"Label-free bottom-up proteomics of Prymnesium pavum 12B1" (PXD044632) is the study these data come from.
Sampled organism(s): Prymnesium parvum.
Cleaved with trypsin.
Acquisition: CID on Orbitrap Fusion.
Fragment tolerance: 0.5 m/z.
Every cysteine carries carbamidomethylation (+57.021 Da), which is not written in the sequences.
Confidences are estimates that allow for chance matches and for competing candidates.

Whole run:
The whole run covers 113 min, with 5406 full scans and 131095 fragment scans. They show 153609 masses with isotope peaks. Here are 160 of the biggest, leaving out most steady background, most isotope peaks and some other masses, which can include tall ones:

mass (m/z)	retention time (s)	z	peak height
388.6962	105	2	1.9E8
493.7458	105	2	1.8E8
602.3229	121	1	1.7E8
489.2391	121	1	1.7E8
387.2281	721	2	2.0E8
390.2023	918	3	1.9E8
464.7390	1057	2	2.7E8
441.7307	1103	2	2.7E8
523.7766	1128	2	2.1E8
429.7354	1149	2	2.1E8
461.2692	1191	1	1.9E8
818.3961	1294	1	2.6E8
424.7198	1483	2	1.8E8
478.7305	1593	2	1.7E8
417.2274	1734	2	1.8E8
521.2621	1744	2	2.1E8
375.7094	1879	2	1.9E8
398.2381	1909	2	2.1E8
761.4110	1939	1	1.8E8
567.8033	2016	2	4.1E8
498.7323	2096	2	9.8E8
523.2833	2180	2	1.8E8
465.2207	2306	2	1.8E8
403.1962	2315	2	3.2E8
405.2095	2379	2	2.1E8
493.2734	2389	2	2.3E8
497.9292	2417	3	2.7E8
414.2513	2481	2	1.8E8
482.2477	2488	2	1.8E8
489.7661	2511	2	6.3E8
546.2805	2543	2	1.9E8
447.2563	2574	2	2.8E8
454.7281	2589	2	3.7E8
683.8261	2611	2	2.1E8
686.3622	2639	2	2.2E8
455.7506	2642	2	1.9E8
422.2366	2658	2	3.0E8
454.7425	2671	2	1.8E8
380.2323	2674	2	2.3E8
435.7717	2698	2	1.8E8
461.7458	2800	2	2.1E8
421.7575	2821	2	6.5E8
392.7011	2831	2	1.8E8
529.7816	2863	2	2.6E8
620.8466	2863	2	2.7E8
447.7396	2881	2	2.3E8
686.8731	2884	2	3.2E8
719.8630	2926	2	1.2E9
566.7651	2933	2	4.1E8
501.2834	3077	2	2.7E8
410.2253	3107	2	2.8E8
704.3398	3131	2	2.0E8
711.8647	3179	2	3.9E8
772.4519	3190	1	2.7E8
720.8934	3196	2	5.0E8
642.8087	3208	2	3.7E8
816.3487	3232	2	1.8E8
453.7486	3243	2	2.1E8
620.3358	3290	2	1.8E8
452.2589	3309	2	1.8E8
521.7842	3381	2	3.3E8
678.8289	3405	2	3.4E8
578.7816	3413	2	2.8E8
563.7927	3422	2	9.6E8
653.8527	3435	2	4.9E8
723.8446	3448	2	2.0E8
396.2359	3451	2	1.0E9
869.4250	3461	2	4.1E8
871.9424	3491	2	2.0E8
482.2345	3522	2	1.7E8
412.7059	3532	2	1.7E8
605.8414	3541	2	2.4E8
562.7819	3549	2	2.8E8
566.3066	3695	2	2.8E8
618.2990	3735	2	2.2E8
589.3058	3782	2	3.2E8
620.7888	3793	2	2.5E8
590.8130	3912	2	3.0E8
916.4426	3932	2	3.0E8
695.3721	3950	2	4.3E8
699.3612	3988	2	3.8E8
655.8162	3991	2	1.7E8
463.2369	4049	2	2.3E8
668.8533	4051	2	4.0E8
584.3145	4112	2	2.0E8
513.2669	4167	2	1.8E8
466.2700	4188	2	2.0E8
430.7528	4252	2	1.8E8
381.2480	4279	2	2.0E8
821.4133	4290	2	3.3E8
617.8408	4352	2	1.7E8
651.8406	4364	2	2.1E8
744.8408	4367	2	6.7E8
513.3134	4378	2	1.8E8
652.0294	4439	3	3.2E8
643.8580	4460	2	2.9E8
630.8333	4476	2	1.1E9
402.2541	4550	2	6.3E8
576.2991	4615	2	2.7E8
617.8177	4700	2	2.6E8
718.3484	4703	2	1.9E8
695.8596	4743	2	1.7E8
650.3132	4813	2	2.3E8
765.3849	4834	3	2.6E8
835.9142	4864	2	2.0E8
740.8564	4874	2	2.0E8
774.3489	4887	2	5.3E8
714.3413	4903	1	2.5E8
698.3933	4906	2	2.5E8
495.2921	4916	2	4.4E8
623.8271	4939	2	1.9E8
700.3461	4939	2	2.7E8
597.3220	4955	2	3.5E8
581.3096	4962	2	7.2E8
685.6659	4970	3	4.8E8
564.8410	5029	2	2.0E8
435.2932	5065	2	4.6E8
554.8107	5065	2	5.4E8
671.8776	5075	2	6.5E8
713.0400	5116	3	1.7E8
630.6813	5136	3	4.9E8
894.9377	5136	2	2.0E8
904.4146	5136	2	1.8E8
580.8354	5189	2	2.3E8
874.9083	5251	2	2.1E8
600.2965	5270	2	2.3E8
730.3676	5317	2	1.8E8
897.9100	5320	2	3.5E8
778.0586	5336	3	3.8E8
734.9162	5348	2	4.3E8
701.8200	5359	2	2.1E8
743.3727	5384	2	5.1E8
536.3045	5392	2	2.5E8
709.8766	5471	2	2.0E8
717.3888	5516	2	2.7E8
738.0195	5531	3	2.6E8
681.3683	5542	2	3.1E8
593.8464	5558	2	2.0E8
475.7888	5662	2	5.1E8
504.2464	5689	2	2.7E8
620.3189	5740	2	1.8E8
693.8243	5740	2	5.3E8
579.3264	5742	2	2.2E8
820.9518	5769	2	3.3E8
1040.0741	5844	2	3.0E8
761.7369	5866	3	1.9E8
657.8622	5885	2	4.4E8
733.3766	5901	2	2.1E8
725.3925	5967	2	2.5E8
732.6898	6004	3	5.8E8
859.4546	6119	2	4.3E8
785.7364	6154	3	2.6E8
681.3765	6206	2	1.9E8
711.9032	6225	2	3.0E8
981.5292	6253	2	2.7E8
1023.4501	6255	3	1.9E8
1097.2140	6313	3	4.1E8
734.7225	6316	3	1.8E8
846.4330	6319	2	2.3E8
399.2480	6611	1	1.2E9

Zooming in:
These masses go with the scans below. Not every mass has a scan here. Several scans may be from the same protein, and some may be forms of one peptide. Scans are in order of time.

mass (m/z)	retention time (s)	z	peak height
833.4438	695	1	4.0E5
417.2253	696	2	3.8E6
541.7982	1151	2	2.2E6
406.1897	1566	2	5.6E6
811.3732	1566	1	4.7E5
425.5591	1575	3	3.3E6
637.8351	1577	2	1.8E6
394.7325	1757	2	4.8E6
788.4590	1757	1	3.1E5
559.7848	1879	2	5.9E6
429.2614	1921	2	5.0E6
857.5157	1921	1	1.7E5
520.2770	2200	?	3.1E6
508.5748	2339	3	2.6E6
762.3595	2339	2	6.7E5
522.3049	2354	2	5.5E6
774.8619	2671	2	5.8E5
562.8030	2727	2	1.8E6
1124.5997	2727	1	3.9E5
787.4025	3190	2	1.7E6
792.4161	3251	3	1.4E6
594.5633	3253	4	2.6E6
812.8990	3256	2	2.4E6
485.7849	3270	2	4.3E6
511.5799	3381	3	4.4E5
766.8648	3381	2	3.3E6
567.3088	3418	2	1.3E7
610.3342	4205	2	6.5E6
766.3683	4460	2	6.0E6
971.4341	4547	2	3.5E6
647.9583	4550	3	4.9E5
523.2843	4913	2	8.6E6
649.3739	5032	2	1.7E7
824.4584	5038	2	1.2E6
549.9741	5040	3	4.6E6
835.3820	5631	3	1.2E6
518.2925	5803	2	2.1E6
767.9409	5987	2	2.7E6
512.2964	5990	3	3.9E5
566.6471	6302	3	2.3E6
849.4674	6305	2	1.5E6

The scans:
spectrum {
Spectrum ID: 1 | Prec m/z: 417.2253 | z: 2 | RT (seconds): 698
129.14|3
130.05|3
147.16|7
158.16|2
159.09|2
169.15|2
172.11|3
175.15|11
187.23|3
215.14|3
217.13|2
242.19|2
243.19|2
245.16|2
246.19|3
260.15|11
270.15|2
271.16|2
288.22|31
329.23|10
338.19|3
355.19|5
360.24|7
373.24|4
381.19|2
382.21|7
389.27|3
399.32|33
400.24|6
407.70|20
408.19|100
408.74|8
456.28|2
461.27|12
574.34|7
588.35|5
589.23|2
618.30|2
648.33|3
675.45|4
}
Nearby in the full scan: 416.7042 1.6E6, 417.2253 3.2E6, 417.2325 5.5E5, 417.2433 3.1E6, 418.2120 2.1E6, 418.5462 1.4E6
Sequence: TGTLTANR, probability 0.99
What each peak is: 175.15 = y1, 360.24 = y3, 461.27 = y4, 574.34 = y5, 675.45 = y6, 338.19 = y6^2, 159.09 = b2, 260.15 = b3, 373.24 = b4, 158.16 = y1-NH3, 271.16 = y2-H2O, 329.23 = y6-H2O^2, 242.19 = b3-H2O, 355.19 = b4-H2O, 456.28 = b5-H2O, 408.19 = prec-H2O^2

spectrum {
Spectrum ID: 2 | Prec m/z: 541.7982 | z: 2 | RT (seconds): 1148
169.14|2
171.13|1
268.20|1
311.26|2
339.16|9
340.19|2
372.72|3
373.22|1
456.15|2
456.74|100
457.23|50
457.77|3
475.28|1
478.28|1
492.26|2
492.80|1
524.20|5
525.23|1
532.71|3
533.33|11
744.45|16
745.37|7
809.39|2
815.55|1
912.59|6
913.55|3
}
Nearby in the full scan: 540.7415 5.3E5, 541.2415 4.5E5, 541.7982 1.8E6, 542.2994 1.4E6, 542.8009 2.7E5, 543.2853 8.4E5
Sequence: VAPAPTAAQTR, probability 0.99
What each peak is: 475.28 = y4, 744.45 = y7, 372.72 = y7^2, 912.59 = y9, 456.74 = y9^2, 171.13 = b2, 268.20 = b3, 339.16 = b4, 311.26 = a4, 532.71 = prec-H2O^2, 745.37 = y7 isotope, 913.55 = y9 isotope

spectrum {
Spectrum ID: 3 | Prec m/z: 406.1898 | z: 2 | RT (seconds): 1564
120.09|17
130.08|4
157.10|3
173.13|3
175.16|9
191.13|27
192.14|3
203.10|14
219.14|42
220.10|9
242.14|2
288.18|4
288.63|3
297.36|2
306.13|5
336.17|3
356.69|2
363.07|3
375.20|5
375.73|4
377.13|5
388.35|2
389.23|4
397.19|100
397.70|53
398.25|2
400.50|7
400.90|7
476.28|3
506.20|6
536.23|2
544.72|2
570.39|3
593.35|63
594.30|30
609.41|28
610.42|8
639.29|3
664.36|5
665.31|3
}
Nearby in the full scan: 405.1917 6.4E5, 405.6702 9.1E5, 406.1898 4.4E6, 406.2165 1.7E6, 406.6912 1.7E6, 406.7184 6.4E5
Sequence: FASEAMR, probability 0.85
What each peak is: 175.16 = y1, 377.13 = y3, 593.35 = y5, 664.36 = y6, 219.14 = b2, 157.10 = y1-H2O, 191.13 = a2, 397.19 = prec-H2O^2, 594.30 = y5 isotope, 665.31 = y6 isotope

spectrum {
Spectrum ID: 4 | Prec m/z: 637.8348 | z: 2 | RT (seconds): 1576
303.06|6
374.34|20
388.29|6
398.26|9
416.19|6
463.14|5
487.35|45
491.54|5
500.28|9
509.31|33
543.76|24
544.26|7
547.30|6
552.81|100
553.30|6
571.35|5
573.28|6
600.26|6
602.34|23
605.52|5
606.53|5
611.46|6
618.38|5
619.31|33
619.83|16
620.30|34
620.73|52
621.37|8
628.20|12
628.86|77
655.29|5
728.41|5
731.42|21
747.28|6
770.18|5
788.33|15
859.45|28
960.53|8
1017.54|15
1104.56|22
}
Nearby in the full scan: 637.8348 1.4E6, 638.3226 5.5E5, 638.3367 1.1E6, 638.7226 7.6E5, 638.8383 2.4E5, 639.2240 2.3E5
Sequence: GISGTQEDIAKR, probability 0.99
What each peak is: 374.34 = y3, 487.35 = y4, 602.34 = y5, 731.42 = y6, 859.45 = y7, 960.53 = y8, 1017.54 = y9, 509.31 = y9^2, 1104.56 = y10, 552.81 = y10^2, 416.19 = b5, 544.26 = b6, 788.33 = b8, 500.28 = y9-H2O^2, 543.76 = y10-H2O^2, 398.26 = b5-H2O, 655.29 = b7-H2O, 388.29 = a5, 628.86 = prec-H2O^2

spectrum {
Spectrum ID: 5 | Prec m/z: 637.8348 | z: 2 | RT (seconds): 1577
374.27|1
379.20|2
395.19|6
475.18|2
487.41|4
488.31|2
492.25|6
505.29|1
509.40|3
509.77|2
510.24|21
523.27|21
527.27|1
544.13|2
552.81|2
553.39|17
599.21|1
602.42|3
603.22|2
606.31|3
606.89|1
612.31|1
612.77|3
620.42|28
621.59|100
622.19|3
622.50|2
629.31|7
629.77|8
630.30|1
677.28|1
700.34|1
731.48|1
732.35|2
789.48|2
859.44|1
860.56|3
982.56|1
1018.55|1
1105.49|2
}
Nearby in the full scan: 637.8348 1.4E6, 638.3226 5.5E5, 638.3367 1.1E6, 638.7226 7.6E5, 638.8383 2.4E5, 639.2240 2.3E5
Same precursor as scan 4 and at about the same time. Recurring here: scan 4's y4, y5 and y9^2.
Sequence: GISGTQEDIAKR, probability 0.90
What each peak is: 487.41 = y4, 602.42 = y5, 509.40 = y9^2

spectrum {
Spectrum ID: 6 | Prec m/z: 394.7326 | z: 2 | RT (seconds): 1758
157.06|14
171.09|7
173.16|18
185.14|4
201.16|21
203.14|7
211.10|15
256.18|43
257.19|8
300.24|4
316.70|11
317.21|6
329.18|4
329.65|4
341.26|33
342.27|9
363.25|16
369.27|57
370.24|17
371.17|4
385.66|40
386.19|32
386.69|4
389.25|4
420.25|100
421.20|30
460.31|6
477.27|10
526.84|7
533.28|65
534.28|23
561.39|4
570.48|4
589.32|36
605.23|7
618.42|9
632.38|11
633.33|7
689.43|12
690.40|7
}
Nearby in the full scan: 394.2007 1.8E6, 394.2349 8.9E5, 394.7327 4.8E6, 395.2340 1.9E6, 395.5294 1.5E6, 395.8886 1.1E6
Sequence: VGVLGSTR, probability 0.99
What each peak is: 363.25 = y3, 420.25 = y4, 211.10 = y4^2, 533.28 = y5, 632.38 = y6, 316.70 = y6^2, 689.43 = y7, 157.06 = b2, 256.18 = b3, 369.27 = b4, 385.66 = prec-H2O^2, 370.24 = b4 isotope, 421.20 = y4 isotope, 534.28 = y5 isotope, 690.40 = y7 isotope

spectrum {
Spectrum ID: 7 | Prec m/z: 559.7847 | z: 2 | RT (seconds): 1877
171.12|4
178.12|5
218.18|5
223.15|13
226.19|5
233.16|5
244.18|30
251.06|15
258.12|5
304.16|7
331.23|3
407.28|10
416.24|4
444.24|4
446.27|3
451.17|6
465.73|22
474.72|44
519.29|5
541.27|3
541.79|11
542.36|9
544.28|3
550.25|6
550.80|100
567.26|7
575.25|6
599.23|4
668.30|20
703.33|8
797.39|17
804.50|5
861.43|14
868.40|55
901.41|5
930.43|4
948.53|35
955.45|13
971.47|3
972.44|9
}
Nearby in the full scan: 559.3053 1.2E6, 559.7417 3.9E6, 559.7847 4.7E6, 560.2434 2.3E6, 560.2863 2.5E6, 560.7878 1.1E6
Compared with scan 4, the neutral mass is about 156.10 Da lighter. The peaks in common include that scan's b5 and b6. Moved by the same mass: scan 4's y3 to 218.18 (y2 here), y4 to 331.23 (y3 here), y5 to 446.27 (y4 here), y6 to 575.25 (y5 here), y7 to 703.33 (y6 here).
Sequence: GISGTQEDIAK, probability 0.99
What each peak is: 218.18 = y2, 331.23 = y3, 446.27 = y4, 575.25 = y5, 703.33 = y6, 804.50 = y7, 861.43 = y8, 948.53 = y9, 474.72 = y9^2, 171.12 = b2, 258.12 = b3, 416.24 = b5, 544.28 = b6, 901.41 = b9, 972.44 = b10, 930.43 = y9-H2O, 465.73 = y9-H2O^2, 955.45 = b10-NH3, 550.80 = prec-H2O^2

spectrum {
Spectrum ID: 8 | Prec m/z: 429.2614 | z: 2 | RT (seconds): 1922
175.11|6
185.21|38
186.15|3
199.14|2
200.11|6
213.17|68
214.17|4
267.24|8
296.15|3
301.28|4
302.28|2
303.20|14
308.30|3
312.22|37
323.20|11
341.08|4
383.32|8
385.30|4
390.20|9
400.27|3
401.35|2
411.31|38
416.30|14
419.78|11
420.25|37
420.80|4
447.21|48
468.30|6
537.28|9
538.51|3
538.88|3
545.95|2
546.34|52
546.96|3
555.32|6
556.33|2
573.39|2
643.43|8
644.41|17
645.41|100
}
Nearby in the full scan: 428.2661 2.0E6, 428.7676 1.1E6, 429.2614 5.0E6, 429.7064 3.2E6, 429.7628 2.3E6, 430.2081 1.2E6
Sequence: VLVVGSGAR, probability 0.99
What each peak is: 175.11 = y1, 303.20 = y3, 390.20 = y4, 447.21 = y5, 546.34 = y6, 645.41 = y7, 323.20 = y7^2, 213.17 = b2, 312.22 = b3, 411.31 = b4, 468.30 = b5, 555.32 = b6, 537.28 = b6-H2O, 185.21 = a2, 383.32 = a4, 420.25 = prec-H2O^2, 556.33 = b6 isotope

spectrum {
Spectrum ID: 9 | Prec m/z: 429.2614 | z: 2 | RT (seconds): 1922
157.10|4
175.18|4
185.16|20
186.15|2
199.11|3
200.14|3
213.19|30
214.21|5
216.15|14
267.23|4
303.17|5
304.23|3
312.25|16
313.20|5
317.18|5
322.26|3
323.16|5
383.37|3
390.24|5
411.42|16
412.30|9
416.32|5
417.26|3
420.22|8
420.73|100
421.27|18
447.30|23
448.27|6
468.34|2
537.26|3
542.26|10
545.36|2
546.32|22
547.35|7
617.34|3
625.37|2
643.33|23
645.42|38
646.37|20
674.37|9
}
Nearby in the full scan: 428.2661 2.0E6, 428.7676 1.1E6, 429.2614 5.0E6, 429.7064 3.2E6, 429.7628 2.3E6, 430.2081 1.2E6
Same precursor as scan 8 and at about the same time. Shared peaks include that scan's b5, y1, y3, y4, y5, y6, y7 and y7^2.
Sequence: VLVVGSGAR, probability 0.99
What each peak is: 175.18 = y1, 303.17 = y3, 390.24 = y4, 447.30 = y5, 546.32 = y6, 645.42 = y7, 323.16 = y7^2, 213.19 = b2, 312.25 = b3, 411.42 = b4, 468.34 = b5, 157.10 = y1-H2O, 185.16 = a2, 383.37 = a4, 448.27 = y5 isotope, 547.35 = y6 isotope, 646.37 = y7 isotope

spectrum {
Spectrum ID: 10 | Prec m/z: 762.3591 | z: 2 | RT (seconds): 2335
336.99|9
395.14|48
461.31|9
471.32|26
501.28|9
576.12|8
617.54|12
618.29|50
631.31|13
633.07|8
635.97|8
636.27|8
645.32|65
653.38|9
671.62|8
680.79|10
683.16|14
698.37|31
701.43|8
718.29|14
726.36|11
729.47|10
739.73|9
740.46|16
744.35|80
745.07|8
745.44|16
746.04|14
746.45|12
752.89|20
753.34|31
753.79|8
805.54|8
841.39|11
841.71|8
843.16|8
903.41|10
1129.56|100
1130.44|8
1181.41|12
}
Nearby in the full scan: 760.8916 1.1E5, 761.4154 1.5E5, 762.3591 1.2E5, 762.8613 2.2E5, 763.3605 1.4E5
Sequence: YACPEGYPDKPVK, probability 0.99
What each peak is: 471.32 = y4, 683.16 = y6, 903.41 = y8, 1129.56 = y10, 645.32 = y11^2, 395.14 = b3, 841.39 = b7, 1181.41 = b10, 636.27 = y11-H2O^2, 753.34 = prec-H2O^2, 1130.44 = y10 isotope

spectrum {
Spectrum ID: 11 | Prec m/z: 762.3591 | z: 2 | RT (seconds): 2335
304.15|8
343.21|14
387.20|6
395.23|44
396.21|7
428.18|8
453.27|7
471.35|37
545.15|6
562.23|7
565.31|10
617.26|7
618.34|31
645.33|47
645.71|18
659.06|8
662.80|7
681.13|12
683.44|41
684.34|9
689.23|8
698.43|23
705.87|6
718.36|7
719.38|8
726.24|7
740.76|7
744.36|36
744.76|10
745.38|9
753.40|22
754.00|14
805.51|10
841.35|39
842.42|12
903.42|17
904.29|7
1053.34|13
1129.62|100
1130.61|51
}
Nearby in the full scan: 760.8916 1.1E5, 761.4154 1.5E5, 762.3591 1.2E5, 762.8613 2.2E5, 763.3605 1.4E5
The same precursor as scan 10 and at about the same time. The peaks in common include scan 10's b3, b7, y4, y6, y8, y10 and y11^2.
Sequence: YACPEGYPDKPVK, probability 0.99
What each peak is: 343.21 = y3, 471.35 = y4, 683.44 = y6, 903.42 = y8, 1129.62 = y10, 565.31 = y10^2, 645.33 = y11^2, 681.13 = y12^2, 395.23 = b3, 841.35 = b7, 1053.34 = b9, 453.27 = y4-H2O, 753.40 = prec-H2O^2, 396.21 = b3 isotope, 684.34 = y6 isotope, 842.42 = b7 isotope, 904.29 = y8 isotope, 1130.61 = y10 isotope

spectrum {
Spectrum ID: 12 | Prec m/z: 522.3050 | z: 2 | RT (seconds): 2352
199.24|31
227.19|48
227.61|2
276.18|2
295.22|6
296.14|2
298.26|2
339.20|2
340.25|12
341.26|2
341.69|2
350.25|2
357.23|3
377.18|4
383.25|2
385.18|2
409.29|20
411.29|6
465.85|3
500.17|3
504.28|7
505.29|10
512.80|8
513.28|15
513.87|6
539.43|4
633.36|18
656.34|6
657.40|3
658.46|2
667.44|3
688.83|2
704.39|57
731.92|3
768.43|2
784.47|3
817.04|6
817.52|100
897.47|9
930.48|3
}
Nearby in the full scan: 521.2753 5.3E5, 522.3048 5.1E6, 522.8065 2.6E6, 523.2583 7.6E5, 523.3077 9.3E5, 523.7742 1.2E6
Sequence: LLIAQQTEK, probability 0.99
What each peak is: 276.18 = y2, 377.18 = y3, 505.29 = y4, 633.36 = y5, 704.39 = y6, 817.52 = y7, 409.29 = y7^2, 930.48 = y8, 465.85 = y8^2, 227.19 = b2, 340.25 = b3, 411.29 = b4, 539.43 = b5, 667.44 = b6, 768.43 = b7, 897.47 = b8, 199.24 = a2, 383.25 = a4, 513.28 = prec-H2O^2

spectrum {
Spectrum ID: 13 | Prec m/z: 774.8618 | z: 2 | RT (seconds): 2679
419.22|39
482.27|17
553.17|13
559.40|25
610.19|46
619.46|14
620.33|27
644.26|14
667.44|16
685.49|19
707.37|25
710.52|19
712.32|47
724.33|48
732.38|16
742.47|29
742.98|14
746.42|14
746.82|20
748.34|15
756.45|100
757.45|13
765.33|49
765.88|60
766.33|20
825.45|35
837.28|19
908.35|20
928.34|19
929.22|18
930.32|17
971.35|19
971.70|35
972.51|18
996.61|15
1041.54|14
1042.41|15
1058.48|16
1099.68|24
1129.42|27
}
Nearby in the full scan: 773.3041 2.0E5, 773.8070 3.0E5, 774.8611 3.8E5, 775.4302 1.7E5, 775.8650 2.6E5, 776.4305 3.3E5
Sequence: ALQEAQAINGACM(+15.99)R, probability 0.90
What each peak is: 482.27 = y3, 553.17 = y4, 610.19 = y5, 724.33 = y6, 837.28 = y7, 419.22 = y7^2, 908.35 = y8, 712.32 = b7, 825.45 = b8, 996.61 = b10, 765.88 = prec-H2O^2

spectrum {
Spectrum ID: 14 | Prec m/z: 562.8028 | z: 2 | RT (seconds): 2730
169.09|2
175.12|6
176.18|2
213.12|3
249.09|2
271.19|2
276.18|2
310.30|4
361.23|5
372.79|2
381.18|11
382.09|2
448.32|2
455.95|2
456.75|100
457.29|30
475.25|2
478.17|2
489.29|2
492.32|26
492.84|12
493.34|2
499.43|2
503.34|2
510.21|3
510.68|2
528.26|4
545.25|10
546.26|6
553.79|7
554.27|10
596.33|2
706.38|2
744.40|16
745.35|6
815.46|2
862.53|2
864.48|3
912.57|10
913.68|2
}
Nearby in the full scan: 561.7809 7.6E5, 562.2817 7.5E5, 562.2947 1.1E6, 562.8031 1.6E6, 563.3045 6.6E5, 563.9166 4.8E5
Relative to scan 2, this peptide measures about 42.01 Da heavier. Shared peaks include scan 2's y4, y7, y9 and y9^2. Shifted by that mass: scan 2's b2 to 213.12, b3 to 310.30, b4 to 381.18.
Sequence: (+42.01)-VAPAPTAAQTR, probability 0.99
What each peak is: 175.12 = y1, 276.18 = y2, 475.25 = y4, 744.40 = y7, 912.57 = y9, 456.75 = y9^2, 492.32 = y10^2, 213.12 = b2, 310.30 = b3, 381.18 = b4, 478.17 = b5, 528.26 = y5-H2O, 553.79 = prec-H2O^2, 382.09 = b4 isotope, 745.35 = y7 isotope, 913.68 = y9 isotope

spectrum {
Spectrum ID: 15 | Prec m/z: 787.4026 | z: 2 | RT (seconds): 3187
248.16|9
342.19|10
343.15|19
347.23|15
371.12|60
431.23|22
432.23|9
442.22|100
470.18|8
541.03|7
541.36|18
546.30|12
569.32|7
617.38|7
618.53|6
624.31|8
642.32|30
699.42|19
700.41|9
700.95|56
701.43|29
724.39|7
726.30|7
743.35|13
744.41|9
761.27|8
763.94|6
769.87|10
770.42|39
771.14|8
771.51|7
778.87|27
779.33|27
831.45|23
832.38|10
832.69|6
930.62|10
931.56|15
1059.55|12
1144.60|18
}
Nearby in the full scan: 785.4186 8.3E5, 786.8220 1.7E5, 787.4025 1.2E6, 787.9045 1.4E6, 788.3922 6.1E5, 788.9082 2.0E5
Sequence: SSPEDKVTLADGLNK, probability 0.90
What each peak is: 431.23 = y4, 546.30 = y5, 617.38 = y6, 831.45 = y8, 930.62 = y9, 743.35 = b7, 726.30 = b7-NH3, 432.23 = y4 isotope, 832.38 = y8 isotope

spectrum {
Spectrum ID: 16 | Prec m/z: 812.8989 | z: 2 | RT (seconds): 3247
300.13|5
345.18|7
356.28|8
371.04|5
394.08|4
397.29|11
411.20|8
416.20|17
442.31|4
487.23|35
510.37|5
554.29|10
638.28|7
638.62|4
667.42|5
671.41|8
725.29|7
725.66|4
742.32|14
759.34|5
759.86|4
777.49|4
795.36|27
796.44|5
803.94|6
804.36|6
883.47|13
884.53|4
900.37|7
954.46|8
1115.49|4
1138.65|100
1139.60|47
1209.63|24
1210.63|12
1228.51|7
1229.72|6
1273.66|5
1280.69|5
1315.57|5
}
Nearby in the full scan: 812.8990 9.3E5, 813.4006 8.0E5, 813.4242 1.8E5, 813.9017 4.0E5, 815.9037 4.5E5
Sequence: AMAAAAP(+15.99)AAASSGALSYK, probability 0.99
What each peak is: 397.29 = y3, 510.37 = y4, 638.28 = y6, 725.29 = y7, 883.47 = y9, 442.31 = y9^2, 954.46 = y10, 1138.65 = y12, 1209.63 = y13, 1280.69 = y14, 777.49 = y17^2, 345.18 = b4, 416.20 = b5, 487.23 = b6, 671.41 = b8, 742.32 = b9, 900.37 = b11, 1115.49 = b14, 1228.51 = b15, 1315.57 = b16, 667.42 = y15-H2O^2, 795.36 = b10-H2O or y8-NH3, 803.94 = prec-H2O^2, 884.53 = y9 isotope, 1139.60 = y12 isotope

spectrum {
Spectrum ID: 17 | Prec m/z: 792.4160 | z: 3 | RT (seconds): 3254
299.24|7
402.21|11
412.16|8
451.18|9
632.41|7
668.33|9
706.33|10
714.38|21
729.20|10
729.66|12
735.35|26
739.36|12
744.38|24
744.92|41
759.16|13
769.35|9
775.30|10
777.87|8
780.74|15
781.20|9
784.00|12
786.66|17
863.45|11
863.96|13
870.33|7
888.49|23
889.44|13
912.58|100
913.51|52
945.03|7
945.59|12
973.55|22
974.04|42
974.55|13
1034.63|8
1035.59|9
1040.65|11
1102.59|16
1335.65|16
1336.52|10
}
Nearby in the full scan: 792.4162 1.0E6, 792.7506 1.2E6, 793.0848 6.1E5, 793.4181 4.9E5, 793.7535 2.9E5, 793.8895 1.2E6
Sequence: TASGIGYHTPGPPVKPTPTNLNR, probability 0.90
What each peak is: 714.38 = y6, 912.58 = y8, 1040.65 = y9, 744.38 = y14^2, 863.96 = y16^2, 945.03 = y17^2, 973.55 = y18^2, 706.33 = y20^3, 759.16 = y22^3, 888.49 = b9, 1335.65 = b14, 668.33 = b14^2, 780.74 = b16^2, 299.24 = b4-H2O, 412.16 = b5-H2O, 632.41 = b7-H2O, 769.35 = b8-H2O, 870.33 = b9-H2O, 402.21 = y3 or a5, 735.35 = y21^3 or y14-H2O^2, 889.44 = b9 isotope, 913.51 = y8 isotope, 1336.52 = b14 isotope

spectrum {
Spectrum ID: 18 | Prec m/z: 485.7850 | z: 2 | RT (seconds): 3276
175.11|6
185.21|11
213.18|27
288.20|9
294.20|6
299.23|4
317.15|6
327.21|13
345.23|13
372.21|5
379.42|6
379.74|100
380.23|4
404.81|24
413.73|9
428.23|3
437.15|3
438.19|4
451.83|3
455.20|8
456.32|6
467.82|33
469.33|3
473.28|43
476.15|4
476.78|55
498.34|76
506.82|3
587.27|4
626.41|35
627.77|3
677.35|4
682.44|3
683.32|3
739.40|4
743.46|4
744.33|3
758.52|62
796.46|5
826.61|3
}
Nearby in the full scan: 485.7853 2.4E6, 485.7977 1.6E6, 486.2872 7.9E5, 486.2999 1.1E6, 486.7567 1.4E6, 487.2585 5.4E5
Sequence: GSSLQPILR, probability 0.99
What each peak is: 175.11 = y1, 288.20 = y2, 498.34 = y4, 626.41 = y5, 739.40 = y6, 826.61 = y7, 413.73 = y7^2, 345.23 = b4, 473.28 = b5, 683.32 = b7, 796.46 = b8, 404.81 = y7-H2O^2, 327.21 = b4-H2O, 455.20 = b5-H2O, 317.15 = a4, 476.78 = prec-H2O^2

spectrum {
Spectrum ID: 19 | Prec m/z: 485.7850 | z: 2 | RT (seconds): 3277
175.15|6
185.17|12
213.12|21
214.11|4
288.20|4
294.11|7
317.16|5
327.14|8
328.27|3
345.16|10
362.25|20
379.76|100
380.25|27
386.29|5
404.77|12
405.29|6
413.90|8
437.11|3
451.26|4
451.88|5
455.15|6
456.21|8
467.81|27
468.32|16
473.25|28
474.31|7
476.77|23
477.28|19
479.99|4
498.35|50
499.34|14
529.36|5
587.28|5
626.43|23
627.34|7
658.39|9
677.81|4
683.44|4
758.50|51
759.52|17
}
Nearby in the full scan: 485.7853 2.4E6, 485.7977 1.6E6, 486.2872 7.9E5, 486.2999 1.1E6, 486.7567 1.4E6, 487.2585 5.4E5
The same precursor as scan 18 and at about the same time. Recurring here: scan 18's b4, b5, b7, y1, y2, y4, y5 and y7^2.
Sequence: GSSLQPILR, probability 0.99
What each peak is: 175.15 = y1, 288.20 = y2, 498.35 = y4, 626.43 = y5, 413.90 = y7^2, 345.16 = b4, 473.25 = b5, 683.44 = b7, 404.77 = y7-H2O^2, 327.14 = b4-H2O, 455.15 = b5-H2O, 456.21 = b5-NH3, 317.16 = a4, 476.77 = prec-H2O^2, 474.31 = b5 isotope, 499.34 = y4 isotope, 627.34 = y5 isotope

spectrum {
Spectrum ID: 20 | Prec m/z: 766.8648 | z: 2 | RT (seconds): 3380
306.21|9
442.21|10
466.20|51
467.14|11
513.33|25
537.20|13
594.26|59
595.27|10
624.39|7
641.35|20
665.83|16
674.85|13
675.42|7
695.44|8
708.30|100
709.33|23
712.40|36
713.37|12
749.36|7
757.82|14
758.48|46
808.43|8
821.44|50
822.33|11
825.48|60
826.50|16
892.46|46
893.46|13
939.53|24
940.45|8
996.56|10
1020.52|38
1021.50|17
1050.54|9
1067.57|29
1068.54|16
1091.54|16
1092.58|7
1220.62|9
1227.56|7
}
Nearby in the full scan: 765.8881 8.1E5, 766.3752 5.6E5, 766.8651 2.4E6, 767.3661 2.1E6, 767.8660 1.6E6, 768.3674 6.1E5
Against scan 13, this peptide measures about 15.99 Da lighter. Shared peaks include that scan's b7, b8 and b10. Moved by the same mass: that scan's y3 to 466.20, y4 to 537.20, y5 to 594.26, y6 to 708.30, y7 to 821.44.
Sequence: ALQEAQAINGACMR, probability 0.99
What each peak is: 306.21 = y2, 466.20 = y3, 537.20 = y4, 594.26 = y5, 708.30 = y6, 821.44 = y7, 892.46 = y8, 1020.52 = y9, 1091.54 = y10, 1220.62 = y11, 674.85 = y12^2, 442.21 = b4, 513.33 = b5, 641.35 = b6, 712.40 = b7, 825.48 = b8, 939.53 = b9, 996.56 = b10, 1067.57 = b11, 1227.56 = b12, 665.83 = y12-H2O^2, 624.39 = b6-NH3, 695.44 = b7-NH3, 808.43 = b8-NH3, 1050.54 = b11-NH3, 757.82 = prec-H2O^2, 467.14 = y3 isotope, 595.27 = y5 isotope, 709.33 = y6 isotope, 713.37 = b7 isotope, 822.33 = y7 isotope, 826.50 = b8 isotope, 893.46 = y8 isotope, 940.45 = b9 isotope, 1021.50 = y9 isotope, 1068.54 = b11 isotope, 1092.58 = y10 isotope

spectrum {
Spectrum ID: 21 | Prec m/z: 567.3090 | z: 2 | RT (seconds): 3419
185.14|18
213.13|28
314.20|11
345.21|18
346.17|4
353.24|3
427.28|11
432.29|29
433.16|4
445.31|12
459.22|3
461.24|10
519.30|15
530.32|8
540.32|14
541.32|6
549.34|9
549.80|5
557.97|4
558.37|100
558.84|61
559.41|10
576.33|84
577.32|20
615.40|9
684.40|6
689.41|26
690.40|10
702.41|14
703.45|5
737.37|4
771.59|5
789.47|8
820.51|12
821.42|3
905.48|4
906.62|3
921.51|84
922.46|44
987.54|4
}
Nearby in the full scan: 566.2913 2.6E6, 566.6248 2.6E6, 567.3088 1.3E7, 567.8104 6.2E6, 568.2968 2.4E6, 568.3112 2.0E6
Sequence: LVTMLGSSPTK, probability 0.90
What each peak is: 345.21 = y3, 432.29 = y4, 519.30 = y5, 576.33 = y6, 689.41 = y7, 820.51 = y8, 921.51 = y9, 461.24 = y9^2, 213.13 = b2, 314.20 = b3, 445.31 = b4, 615.40 = b6, 702.41 = b7, 789.47 = b8, 987.54 = b10, 427.28 = b4-H2O, 540.32 = b5-H2O, 684.40 = b7-H2O, 185.14 = a2, 530.32 = a5, 433.16 = y4 isotope, 541.32 = b5-H2O isotope, 577.32 = y6 isotope, 690.40 = y7 isotope, 703.45 = b7 isotope, 821.42 = y8 isotope, 922.46 = y9 isotope

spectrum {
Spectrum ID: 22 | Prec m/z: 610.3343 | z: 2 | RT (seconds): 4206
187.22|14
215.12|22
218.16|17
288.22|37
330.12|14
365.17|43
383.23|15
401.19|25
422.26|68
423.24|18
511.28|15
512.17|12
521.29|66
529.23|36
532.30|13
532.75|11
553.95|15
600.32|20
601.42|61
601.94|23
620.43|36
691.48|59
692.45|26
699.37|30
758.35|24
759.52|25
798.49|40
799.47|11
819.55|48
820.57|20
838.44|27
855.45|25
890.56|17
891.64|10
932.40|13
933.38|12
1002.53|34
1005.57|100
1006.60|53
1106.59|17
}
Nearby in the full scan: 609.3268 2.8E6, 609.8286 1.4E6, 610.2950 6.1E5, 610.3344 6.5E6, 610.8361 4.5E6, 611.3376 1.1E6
Sequence: ITDAQAVVGFAK, probability 0.99
What each peak is: 218.16 = y2, 365.17 = y3, 422.26 = y4, 521.29 = y5, 620.43 = y6, 691.48 = y7, 819.55 = y8, 890.56 = y9, 1005.57 = y10, 1106.59 = y11, 553.95 = y11^2, 215.12 = b2, 330.12 = b3, 401.19 = b4, 529.23 = b5, 600.32 = b6, 699.37 = b7, 798.49 = b8, 855.45 = b9, 1002.53 = b10, 383.23 = b4-H2O, 511.28 = b5-H2O, 838.44 = b9-NH3, 187.22 = a2, 601.42 = prec-H2O^2, 423.24 = y4 isotope, 692.45 = y7 isotope, 799.47 = b8 isotope, 820.57 = y8 isotope, 891.64 = y9 isotope, 1006.60 = y10 isotope

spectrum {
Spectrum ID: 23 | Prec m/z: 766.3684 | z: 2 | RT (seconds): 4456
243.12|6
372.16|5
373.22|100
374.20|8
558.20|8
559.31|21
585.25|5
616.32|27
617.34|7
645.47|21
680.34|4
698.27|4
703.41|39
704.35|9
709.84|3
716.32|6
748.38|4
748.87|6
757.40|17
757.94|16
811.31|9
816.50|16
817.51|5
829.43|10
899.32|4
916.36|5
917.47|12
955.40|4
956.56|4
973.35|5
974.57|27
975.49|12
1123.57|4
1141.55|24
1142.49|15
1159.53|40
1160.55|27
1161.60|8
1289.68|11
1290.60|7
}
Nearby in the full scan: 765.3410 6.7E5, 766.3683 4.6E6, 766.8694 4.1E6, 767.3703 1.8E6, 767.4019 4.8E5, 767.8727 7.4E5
Sequence: IEEGEGTLSGWPTR, probability 0.99
What each peak is: 373.22 = y3, 559.31 = y4, 616.32 = y5, 703.41 = y6, 816.50 = y7, 917.47 = y8, 974.57 = y9, 1160.55 = y11, 1289.68 = y12, 645.47 = y12^2, 709.84 = y13^2, 243.12 = b2, 372.16 = b3, 558.20 = b5, 716.32 = b7, 829.43 = b8, 916.36 = b9, 973.35 = b10, 1159.53 = b11, 698.27 = b7-H2O, 811.31 = b8-H2O, 955.40 = b10-H2O, 1141.55 = b11-H2O, 757.40 = prec-H2O^2, 374.20 = y3 isotope, 617.34 = y5 isotope, 704.35 = y6 isotope, 817.51 = y7 isotope, 975.49 = y9 isotope, 1142.49 = b11-H2O isotope, 1161.60 = y11 isotope, 1290.60 = y12 isotope

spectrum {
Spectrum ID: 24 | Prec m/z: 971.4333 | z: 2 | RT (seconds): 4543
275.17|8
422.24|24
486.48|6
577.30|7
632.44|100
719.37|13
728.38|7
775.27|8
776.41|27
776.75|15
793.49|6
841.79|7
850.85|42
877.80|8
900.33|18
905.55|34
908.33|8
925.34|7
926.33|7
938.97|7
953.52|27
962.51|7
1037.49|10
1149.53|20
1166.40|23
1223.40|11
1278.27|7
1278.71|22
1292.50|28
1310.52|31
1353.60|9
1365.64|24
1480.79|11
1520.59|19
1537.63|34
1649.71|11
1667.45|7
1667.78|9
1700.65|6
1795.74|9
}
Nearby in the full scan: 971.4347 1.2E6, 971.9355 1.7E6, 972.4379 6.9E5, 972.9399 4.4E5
Sequence: AAVYGDSEDEEGSPLFQK, probability 0.99
What each peak is: 275.17 = y2, 422.24 = y3, 632.44 = y5, 719.37 = y6, 776.41 = y7, 905.55 = y8, 1149.53 = y10, 1278.71 = y11, 1365.64 = y12, 1480.79 = y13, 1537.63 = y14, 1700.65 = y15, 850.85 = y15^2, 900.33 = y16^2, 577.30 = b6, 793.49 = b8, 908.33 = b9, 1037.49 = b10, 1166.40 = b11, 1223.40 = b12, 1310.52 = b13, 1520.59 = b15, 1667.78 = b16, 1795.74 = b17, 841.79 = y15-H2O^2, 775.27 = b8-H2O, 1292.50 = b13-H2O, 1649.71 = b16-H2O, 962.51 = prec-H2O^2

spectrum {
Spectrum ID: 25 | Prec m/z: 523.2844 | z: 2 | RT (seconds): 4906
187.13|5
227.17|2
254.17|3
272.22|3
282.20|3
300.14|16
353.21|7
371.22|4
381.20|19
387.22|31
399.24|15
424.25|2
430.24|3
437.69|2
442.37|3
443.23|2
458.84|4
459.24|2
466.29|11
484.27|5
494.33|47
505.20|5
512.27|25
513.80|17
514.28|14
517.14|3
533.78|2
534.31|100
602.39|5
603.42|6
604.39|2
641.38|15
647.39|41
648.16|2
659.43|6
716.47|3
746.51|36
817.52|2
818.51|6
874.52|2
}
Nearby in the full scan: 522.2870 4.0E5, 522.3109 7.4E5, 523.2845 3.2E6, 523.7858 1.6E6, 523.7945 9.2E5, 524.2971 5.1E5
Sequence: EGIVIFPDR, probability 0.99
What each peak is: 387.22 = y3, 534.31 = y4, 647.39 = y5, 746.51 = y6, 430.24 = y7^2, 458.84 = y8^2, 187.13 = b2, 300.14 = b3, 399.24 = b4, 512.27 = b5, 659.43 = b6, 282.20 = b3-H2O, 381.20 = b4-H2O, 494.33 = b5-H2O, 641.38 = b6-H2O, 371.22 = a4, 484.27 = a5, 513.80 = prec-H2O^2

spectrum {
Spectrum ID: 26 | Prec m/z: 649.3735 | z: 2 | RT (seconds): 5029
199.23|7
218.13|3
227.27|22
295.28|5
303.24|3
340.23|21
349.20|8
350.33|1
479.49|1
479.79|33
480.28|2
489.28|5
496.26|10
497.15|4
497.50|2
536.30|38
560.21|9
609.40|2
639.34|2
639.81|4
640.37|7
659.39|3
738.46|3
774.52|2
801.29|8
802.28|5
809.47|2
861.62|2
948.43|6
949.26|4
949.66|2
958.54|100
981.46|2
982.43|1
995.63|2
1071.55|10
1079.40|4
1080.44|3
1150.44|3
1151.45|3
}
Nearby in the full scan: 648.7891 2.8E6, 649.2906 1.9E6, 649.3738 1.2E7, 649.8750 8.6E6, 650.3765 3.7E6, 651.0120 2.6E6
Sequence: LLLPSDVASVGAR, probability 0.99
What each peak is: 303.24 = y3, 489.28 = y5, 560.21 = y6, 659.39 = y7, 958.54 = y10, 479.79 = y10^2, 1071.55 = y11, 536.30 = y11^2, 227.27 = b2, 340.23 = b3, 639.34 = b6, 738.46 = b7, 809.47 = b8, 995.63 = b10, 199.23 = a2, 496.26 = a5, 640.37 = prec-H2O^2

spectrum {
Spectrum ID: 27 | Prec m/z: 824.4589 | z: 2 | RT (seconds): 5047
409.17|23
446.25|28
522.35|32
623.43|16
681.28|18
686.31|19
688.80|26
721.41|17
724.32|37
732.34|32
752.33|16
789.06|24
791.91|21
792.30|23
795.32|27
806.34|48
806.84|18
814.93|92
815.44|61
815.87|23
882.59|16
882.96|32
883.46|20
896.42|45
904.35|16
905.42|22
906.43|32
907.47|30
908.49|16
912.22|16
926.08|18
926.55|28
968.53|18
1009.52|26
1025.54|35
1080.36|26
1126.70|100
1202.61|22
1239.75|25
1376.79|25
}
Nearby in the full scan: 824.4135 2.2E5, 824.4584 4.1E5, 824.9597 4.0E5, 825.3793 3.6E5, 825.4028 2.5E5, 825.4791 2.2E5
Sequence: ALSHITGGGLLENLPR, probability 0.99
What each peak is: 968.53 = y9, 1025.54 = y10, 1126.70 = y11, 1239.75 = y12, 732.34 = y14^2, 789.06 = y15^2, 409.17 = b4, 522.35 = b5, 623.43 = b6, 1376.79 = y13 or b14, 815.44 = prec-H2O^2

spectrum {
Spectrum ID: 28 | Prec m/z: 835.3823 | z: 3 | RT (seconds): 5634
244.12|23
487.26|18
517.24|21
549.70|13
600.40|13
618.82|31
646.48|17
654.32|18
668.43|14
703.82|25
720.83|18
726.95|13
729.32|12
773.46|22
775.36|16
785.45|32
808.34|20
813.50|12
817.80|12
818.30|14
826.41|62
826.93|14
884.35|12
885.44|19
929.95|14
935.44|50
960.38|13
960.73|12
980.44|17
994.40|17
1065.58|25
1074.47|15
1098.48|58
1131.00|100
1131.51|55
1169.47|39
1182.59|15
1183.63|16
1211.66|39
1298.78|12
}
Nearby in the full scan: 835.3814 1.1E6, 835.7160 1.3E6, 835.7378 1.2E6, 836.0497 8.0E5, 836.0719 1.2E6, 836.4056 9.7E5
Sequence: VAGDHLQSIDEAVAYCEECLPK, probability 0.90
What each peak is: 244.12 = y2, 517.24 = y4, 775.36 = y6, 935.44 = y7, 1098.48 = y8, 549.70 = y8^2, 1169.47 = y9, 808.34 = b8, 618.82 = b12^2, 668.43 = b13^2, 703.82 = b14^2, 785.45 = b15^2, 929.95 = b17^2, 994.40 = b18^2, 1074.47 = b19^2, 1131.00 = b20^2, 1065.58 = b19-H2O^2

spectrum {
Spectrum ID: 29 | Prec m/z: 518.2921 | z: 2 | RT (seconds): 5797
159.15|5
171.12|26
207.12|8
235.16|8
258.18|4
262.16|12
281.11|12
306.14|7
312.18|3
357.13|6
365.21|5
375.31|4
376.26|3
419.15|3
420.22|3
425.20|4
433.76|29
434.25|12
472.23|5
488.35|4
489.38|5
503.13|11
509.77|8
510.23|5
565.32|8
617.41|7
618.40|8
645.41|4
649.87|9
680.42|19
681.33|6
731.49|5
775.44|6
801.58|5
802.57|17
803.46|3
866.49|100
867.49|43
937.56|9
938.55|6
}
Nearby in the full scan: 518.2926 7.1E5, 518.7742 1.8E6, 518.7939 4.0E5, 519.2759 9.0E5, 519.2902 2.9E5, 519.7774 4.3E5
Sequence: SFALELLSR, probability 0.90
What each peak is: 262.16 = y2, 375.31 = y3, 488.35 = y4, 617.41 = y5, 801.58 = y7, 235.16 = b2, 306.14 = b3, 419.15 = b4, 207.12 = a2

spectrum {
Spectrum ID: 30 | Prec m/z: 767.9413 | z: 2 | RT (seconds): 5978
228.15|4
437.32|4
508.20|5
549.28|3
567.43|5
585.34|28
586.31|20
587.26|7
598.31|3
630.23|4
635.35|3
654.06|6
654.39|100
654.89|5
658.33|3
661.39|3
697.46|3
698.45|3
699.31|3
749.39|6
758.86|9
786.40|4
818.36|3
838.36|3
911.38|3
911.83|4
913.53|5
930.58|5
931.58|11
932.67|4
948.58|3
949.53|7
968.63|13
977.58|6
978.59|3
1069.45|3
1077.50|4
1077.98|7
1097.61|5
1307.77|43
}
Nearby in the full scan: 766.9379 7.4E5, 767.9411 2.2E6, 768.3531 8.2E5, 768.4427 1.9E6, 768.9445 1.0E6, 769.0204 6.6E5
Sequence: VQPLEGPALIEAIGK, probability 0.90
What each peak is: 968.63 = y10, 1097.61 = y11, 1307.77 = y13, 654.39 = y13^2, 228.15 = b2, 567.43 = b5, 549.28 = b5-H2O, 758.86 = prec-H2O^2

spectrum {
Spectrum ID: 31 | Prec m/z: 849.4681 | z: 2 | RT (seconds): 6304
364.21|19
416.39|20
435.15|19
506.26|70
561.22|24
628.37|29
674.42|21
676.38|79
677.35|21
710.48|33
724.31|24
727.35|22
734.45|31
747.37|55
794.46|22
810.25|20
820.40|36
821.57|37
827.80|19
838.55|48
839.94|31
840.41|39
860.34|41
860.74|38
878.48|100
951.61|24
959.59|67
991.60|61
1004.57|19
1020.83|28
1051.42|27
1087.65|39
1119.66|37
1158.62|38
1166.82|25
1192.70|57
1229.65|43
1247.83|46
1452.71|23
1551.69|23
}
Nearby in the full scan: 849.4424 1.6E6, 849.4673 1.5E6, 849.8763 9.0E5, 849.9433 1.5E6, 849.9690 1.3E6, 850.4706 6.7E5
Sequence: LVGAQAAQVLAGIAAGCK, probability 0.99
What each peak is: 364.21 = y3, 435.15 = y4, 506.26 = y5, 676.38 = y7, 747.37 = y8, 860.34 = y9, 959.59 = y10, 1087.65 = y11, 1158.62 = y12, 1229.65 = y13, 838.55 = b9, 951.61 = b10, 1192.70 = b13, 1004.57 = b11-H2O, 840.41 = prec-H2O^2, 677.35 = y7 isotope

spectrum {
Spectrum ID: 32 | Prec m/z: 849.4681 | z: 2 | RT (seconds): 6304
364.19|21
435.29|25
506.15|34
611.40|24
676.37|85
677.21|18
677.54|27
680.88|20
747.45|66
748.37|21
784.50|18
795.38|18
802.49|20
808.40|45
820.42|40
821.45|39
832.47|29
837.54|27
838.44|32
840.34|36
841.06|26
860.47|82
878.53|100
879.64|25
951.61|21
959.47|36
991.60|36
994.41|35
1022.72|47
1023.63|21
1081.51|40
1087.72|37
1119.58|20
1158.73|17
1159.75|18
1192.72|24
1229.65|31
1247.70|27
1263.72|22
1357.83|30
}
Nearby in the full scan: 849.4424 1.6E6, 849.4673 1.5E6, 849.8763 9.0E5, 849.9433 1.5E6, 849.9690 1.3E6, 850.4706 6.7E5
Same precursor as scan 31 and at about the same time. Shared peaks include scan 31's y5, y7, y8, y9, y10, y11, y12 and y13.
Sequence: LVGAQAAQVLAGIAAGCK, probability 0.99
What each peak is: 364.19 = y3, 435.29 = y4, 506.15 = y5, 676.37 = y7, 747.45 = y8, 860.47 = y9, 959.47 = y10, 1087.72 = y11, 1158.73 = y12, 1229.65 = y13, 1357.83 = y14, 611.40 = b7, 838.44 = b9, 951.61 = b10, 1022.72 = b11, 1192.72 = b13, 1263.72 = b14, 820.42 = b9-H2O, 840.34 = prec-H2O^2, 677.21 = y7 isotope, 748.37 = y8 isotope, 1023.63 = b11 isotope

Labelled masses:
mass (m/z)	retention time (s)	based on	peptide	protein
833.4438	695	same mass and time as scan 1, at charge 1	TGTLTANR	Cation-transporting P-type ATPase N-terminal domain-containing protein (A0AB34IM98)
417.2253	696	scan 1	TGTLTANR	Cation-transporting P-type ATPase N-terminal domain-containing protein (A0AB34IM98)
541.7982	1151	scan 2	VAPAPTAAQTR	ATP-grasp domain-containing protein (A0AB34JWF2)
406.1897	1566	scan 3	FASEAMR	Cation-transporting P-type ATPase N-terminal domain-containing protein (A0AB34IM98)
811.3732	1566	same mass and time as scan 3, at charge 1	FASEAMR	Cation-transporting P-type ATPase N-terminal domain-containing protein (A0AB34IM98)
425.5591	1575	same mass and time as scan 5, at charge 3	GISGTQEDIAKR	Cation-transporting P-type ATPase N-terminal domain-containing protein (A0AB34IM98)
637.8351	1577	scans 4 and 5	GISGTQEDIAKR	Cation-transporting P-type ATPase N-terminal domain-containing protein (A0AB34IM98)
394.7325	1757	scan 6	VGVLGSTR	ATP-grasp domain-containing protein (A0AB34JWF2)
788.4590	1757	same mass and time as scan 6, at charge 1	VGVLGSTR	ATP-grasp domain-containing protein (A0AB34JWF2)
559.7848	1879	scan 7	GISGTQEDIAK	Cation-transporting P-type ATPase N-terminal domain-containing protein (A0AB34IM98)
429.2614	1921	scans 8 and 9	VLVVGSGAR	ATP-grasp domain-containing protein (A0AB34JWF2)
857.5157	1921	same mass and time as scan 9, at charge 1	VLVVGSGAR	ATP-grasp domain-containing protein (A0AB34JWF2)
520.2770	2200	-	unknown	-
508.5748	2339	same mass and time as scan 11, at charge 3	YACPEGYPDKPVK	ATP-grasp domain-containing protein (A0AB34JWF2)
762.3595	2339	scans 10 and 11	YACPEGYPDKPVK	ATP-grasp domain-containing protein (A0AB34JWF2)
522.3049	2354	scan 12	LLIAQQTEK	ATP-grasp domain-containing protein (A0AB34JWF2)
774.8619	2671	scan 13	ALQEAQAINGACM(+15.99)R	ATP-grasp domain-containing protein (A0AB34JWF2)
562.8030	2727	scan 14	(+42.01)-VAPAPTAAQTR	ATP-grasp domain-containing protein (A0AB34JWF2)
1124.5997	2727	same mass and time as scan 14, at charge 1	(+42.01)-VAPAPTAAQTR	ATP-grasp domain-containing protein (A0AB34JWF2)
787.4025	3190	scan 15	SSPEDKVTLADGLNK	Cation-transporting P-type ATPase N-terminal domain-containing protein (A0AB34IM98)
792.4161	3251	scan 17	TASGIGYHTPGPPVKPTPTNLNR	Cation-transporting P-type ATPase N-terminal domain-containing protein (A0AB34IM98)
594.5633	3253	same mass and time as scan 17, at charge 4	TASGIGYHTPGPPVKPTPTNLNR	Cation-transporting P-type ATPase N-terminal domain-containing protein (A0AB34IM98)
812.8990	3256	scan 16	AMAAAAP(+15.99)AAASSGALSYK	ATP-grasp domain-containing protein (A0AB34JWF2)
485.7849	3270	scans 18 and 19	GSSLQPILR	ATP-grasp domain-containing protein (A0AB34JWF2)
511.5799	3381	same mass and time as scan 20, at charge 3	ALQEAQAINGACMR	ATP-grasp domain-containing protein (A0AB34JWF2)
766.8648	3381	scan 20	ALQEAQAINGACMR	ATP-grasp domain-containing protein (A0AB34JWF2)
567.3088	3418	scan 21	LVTMLGSSPTK	Cation-transporting P-type ATPase N-terminal domain-containing protein (A0AB34IM98)
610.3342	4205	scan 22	ITDAQAVVGFAK	ATP-grasp domain-containing protein (A0AB34JWF2)
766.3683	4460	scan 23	IEEGEGTLSGWPTR	Cation-transporting P-type ATPase N-terminal domain-containing protein (A0AB34IM98)
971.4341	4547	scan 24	AAVYGDSEDEEGSPLFQK	Cation-transporting P-type ATPase N-terminal domain-containing protein (A0AB34IM98)
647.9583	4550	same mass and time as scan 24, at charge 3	AAVYGDSEDEEGSPLFQK	Cation-transporting P-type ATPase N-terminal domain-containing protein (A0AB34IM98)
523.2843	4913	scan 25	EGIVIFPDR	Cation-transporting P-type ATPase N-terminal domain-containing protein (A0AB34IM98)
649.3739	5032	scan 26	LLLPSDVASVGAR	Cation-transporting P-type ATPase N-terminal domain-containing protein (A0AB34IM98)
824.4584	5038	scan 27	ALSHITGGGLLENLPR	ATP-grasp domain-containing protein (A0AB34JWF2)
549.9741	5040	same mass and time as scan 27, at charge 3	ALSHITGGGLLENLPR	ATP-grasp domain-containing protein (A0AB34JWF2)
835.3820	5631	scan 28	VAGDHLQSIDEAVAYCEECLPK	ATP-grasp domain-containing protein (A0AB34JWF2)
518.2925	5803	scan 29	SFALELLSR	ATP-grasp domain-containing protein (A0AB34JWF2)
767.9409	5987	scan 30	VQPLEGPALIEAIGK	ATP-grasp domain-containing protein (A0AB34JWF2)
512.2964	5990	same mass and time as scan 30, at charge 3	VQPLEGPALIEAIGK	ATP-grasp domain-containing protein (A0AB34JWF2)
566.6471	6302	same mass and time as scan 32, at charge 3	LVGAQAAQVLAGIAAGCK	ATP-grasp domain-containing protein (A0AB34JWF2)
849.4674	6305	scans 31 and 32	LVGAQAAQVLAGIAAGCK	ATP-grasp domain-containing protein (A0AB34JWF2)

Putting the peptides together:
- Scans 1, 3, 4, 5, 7, 15, 17, 21, 23, 24, 25 and 26: 11 peptides of Cation-transporting P-type ATPase N-terminal domain-containing protein (AB1Y20_012742, A0AB34IM98). These scans cover residues 10-23, 50-72, 265-282, 381-388, 400-412, 554-560, 713-727, 743-751 and 1080-1102 of its 1106 residues.
- Scans 2, 6, 8, 9, 10, 11, 12, 13, 14, 16, 18, 19, 20, 22, 27, 28, 29, 30, 31 and 32: 14 peptides of ATP-grasp domain-containing protein (AB1Y20_020128, A0AB34JWF2). These scans cover residues 2-21, 63-74, 119-127, 172-193, 257-270, 350-362, 458-474, 626-640, 647-664, 726-734, 769-786 and 902-917 of its 1018 residues.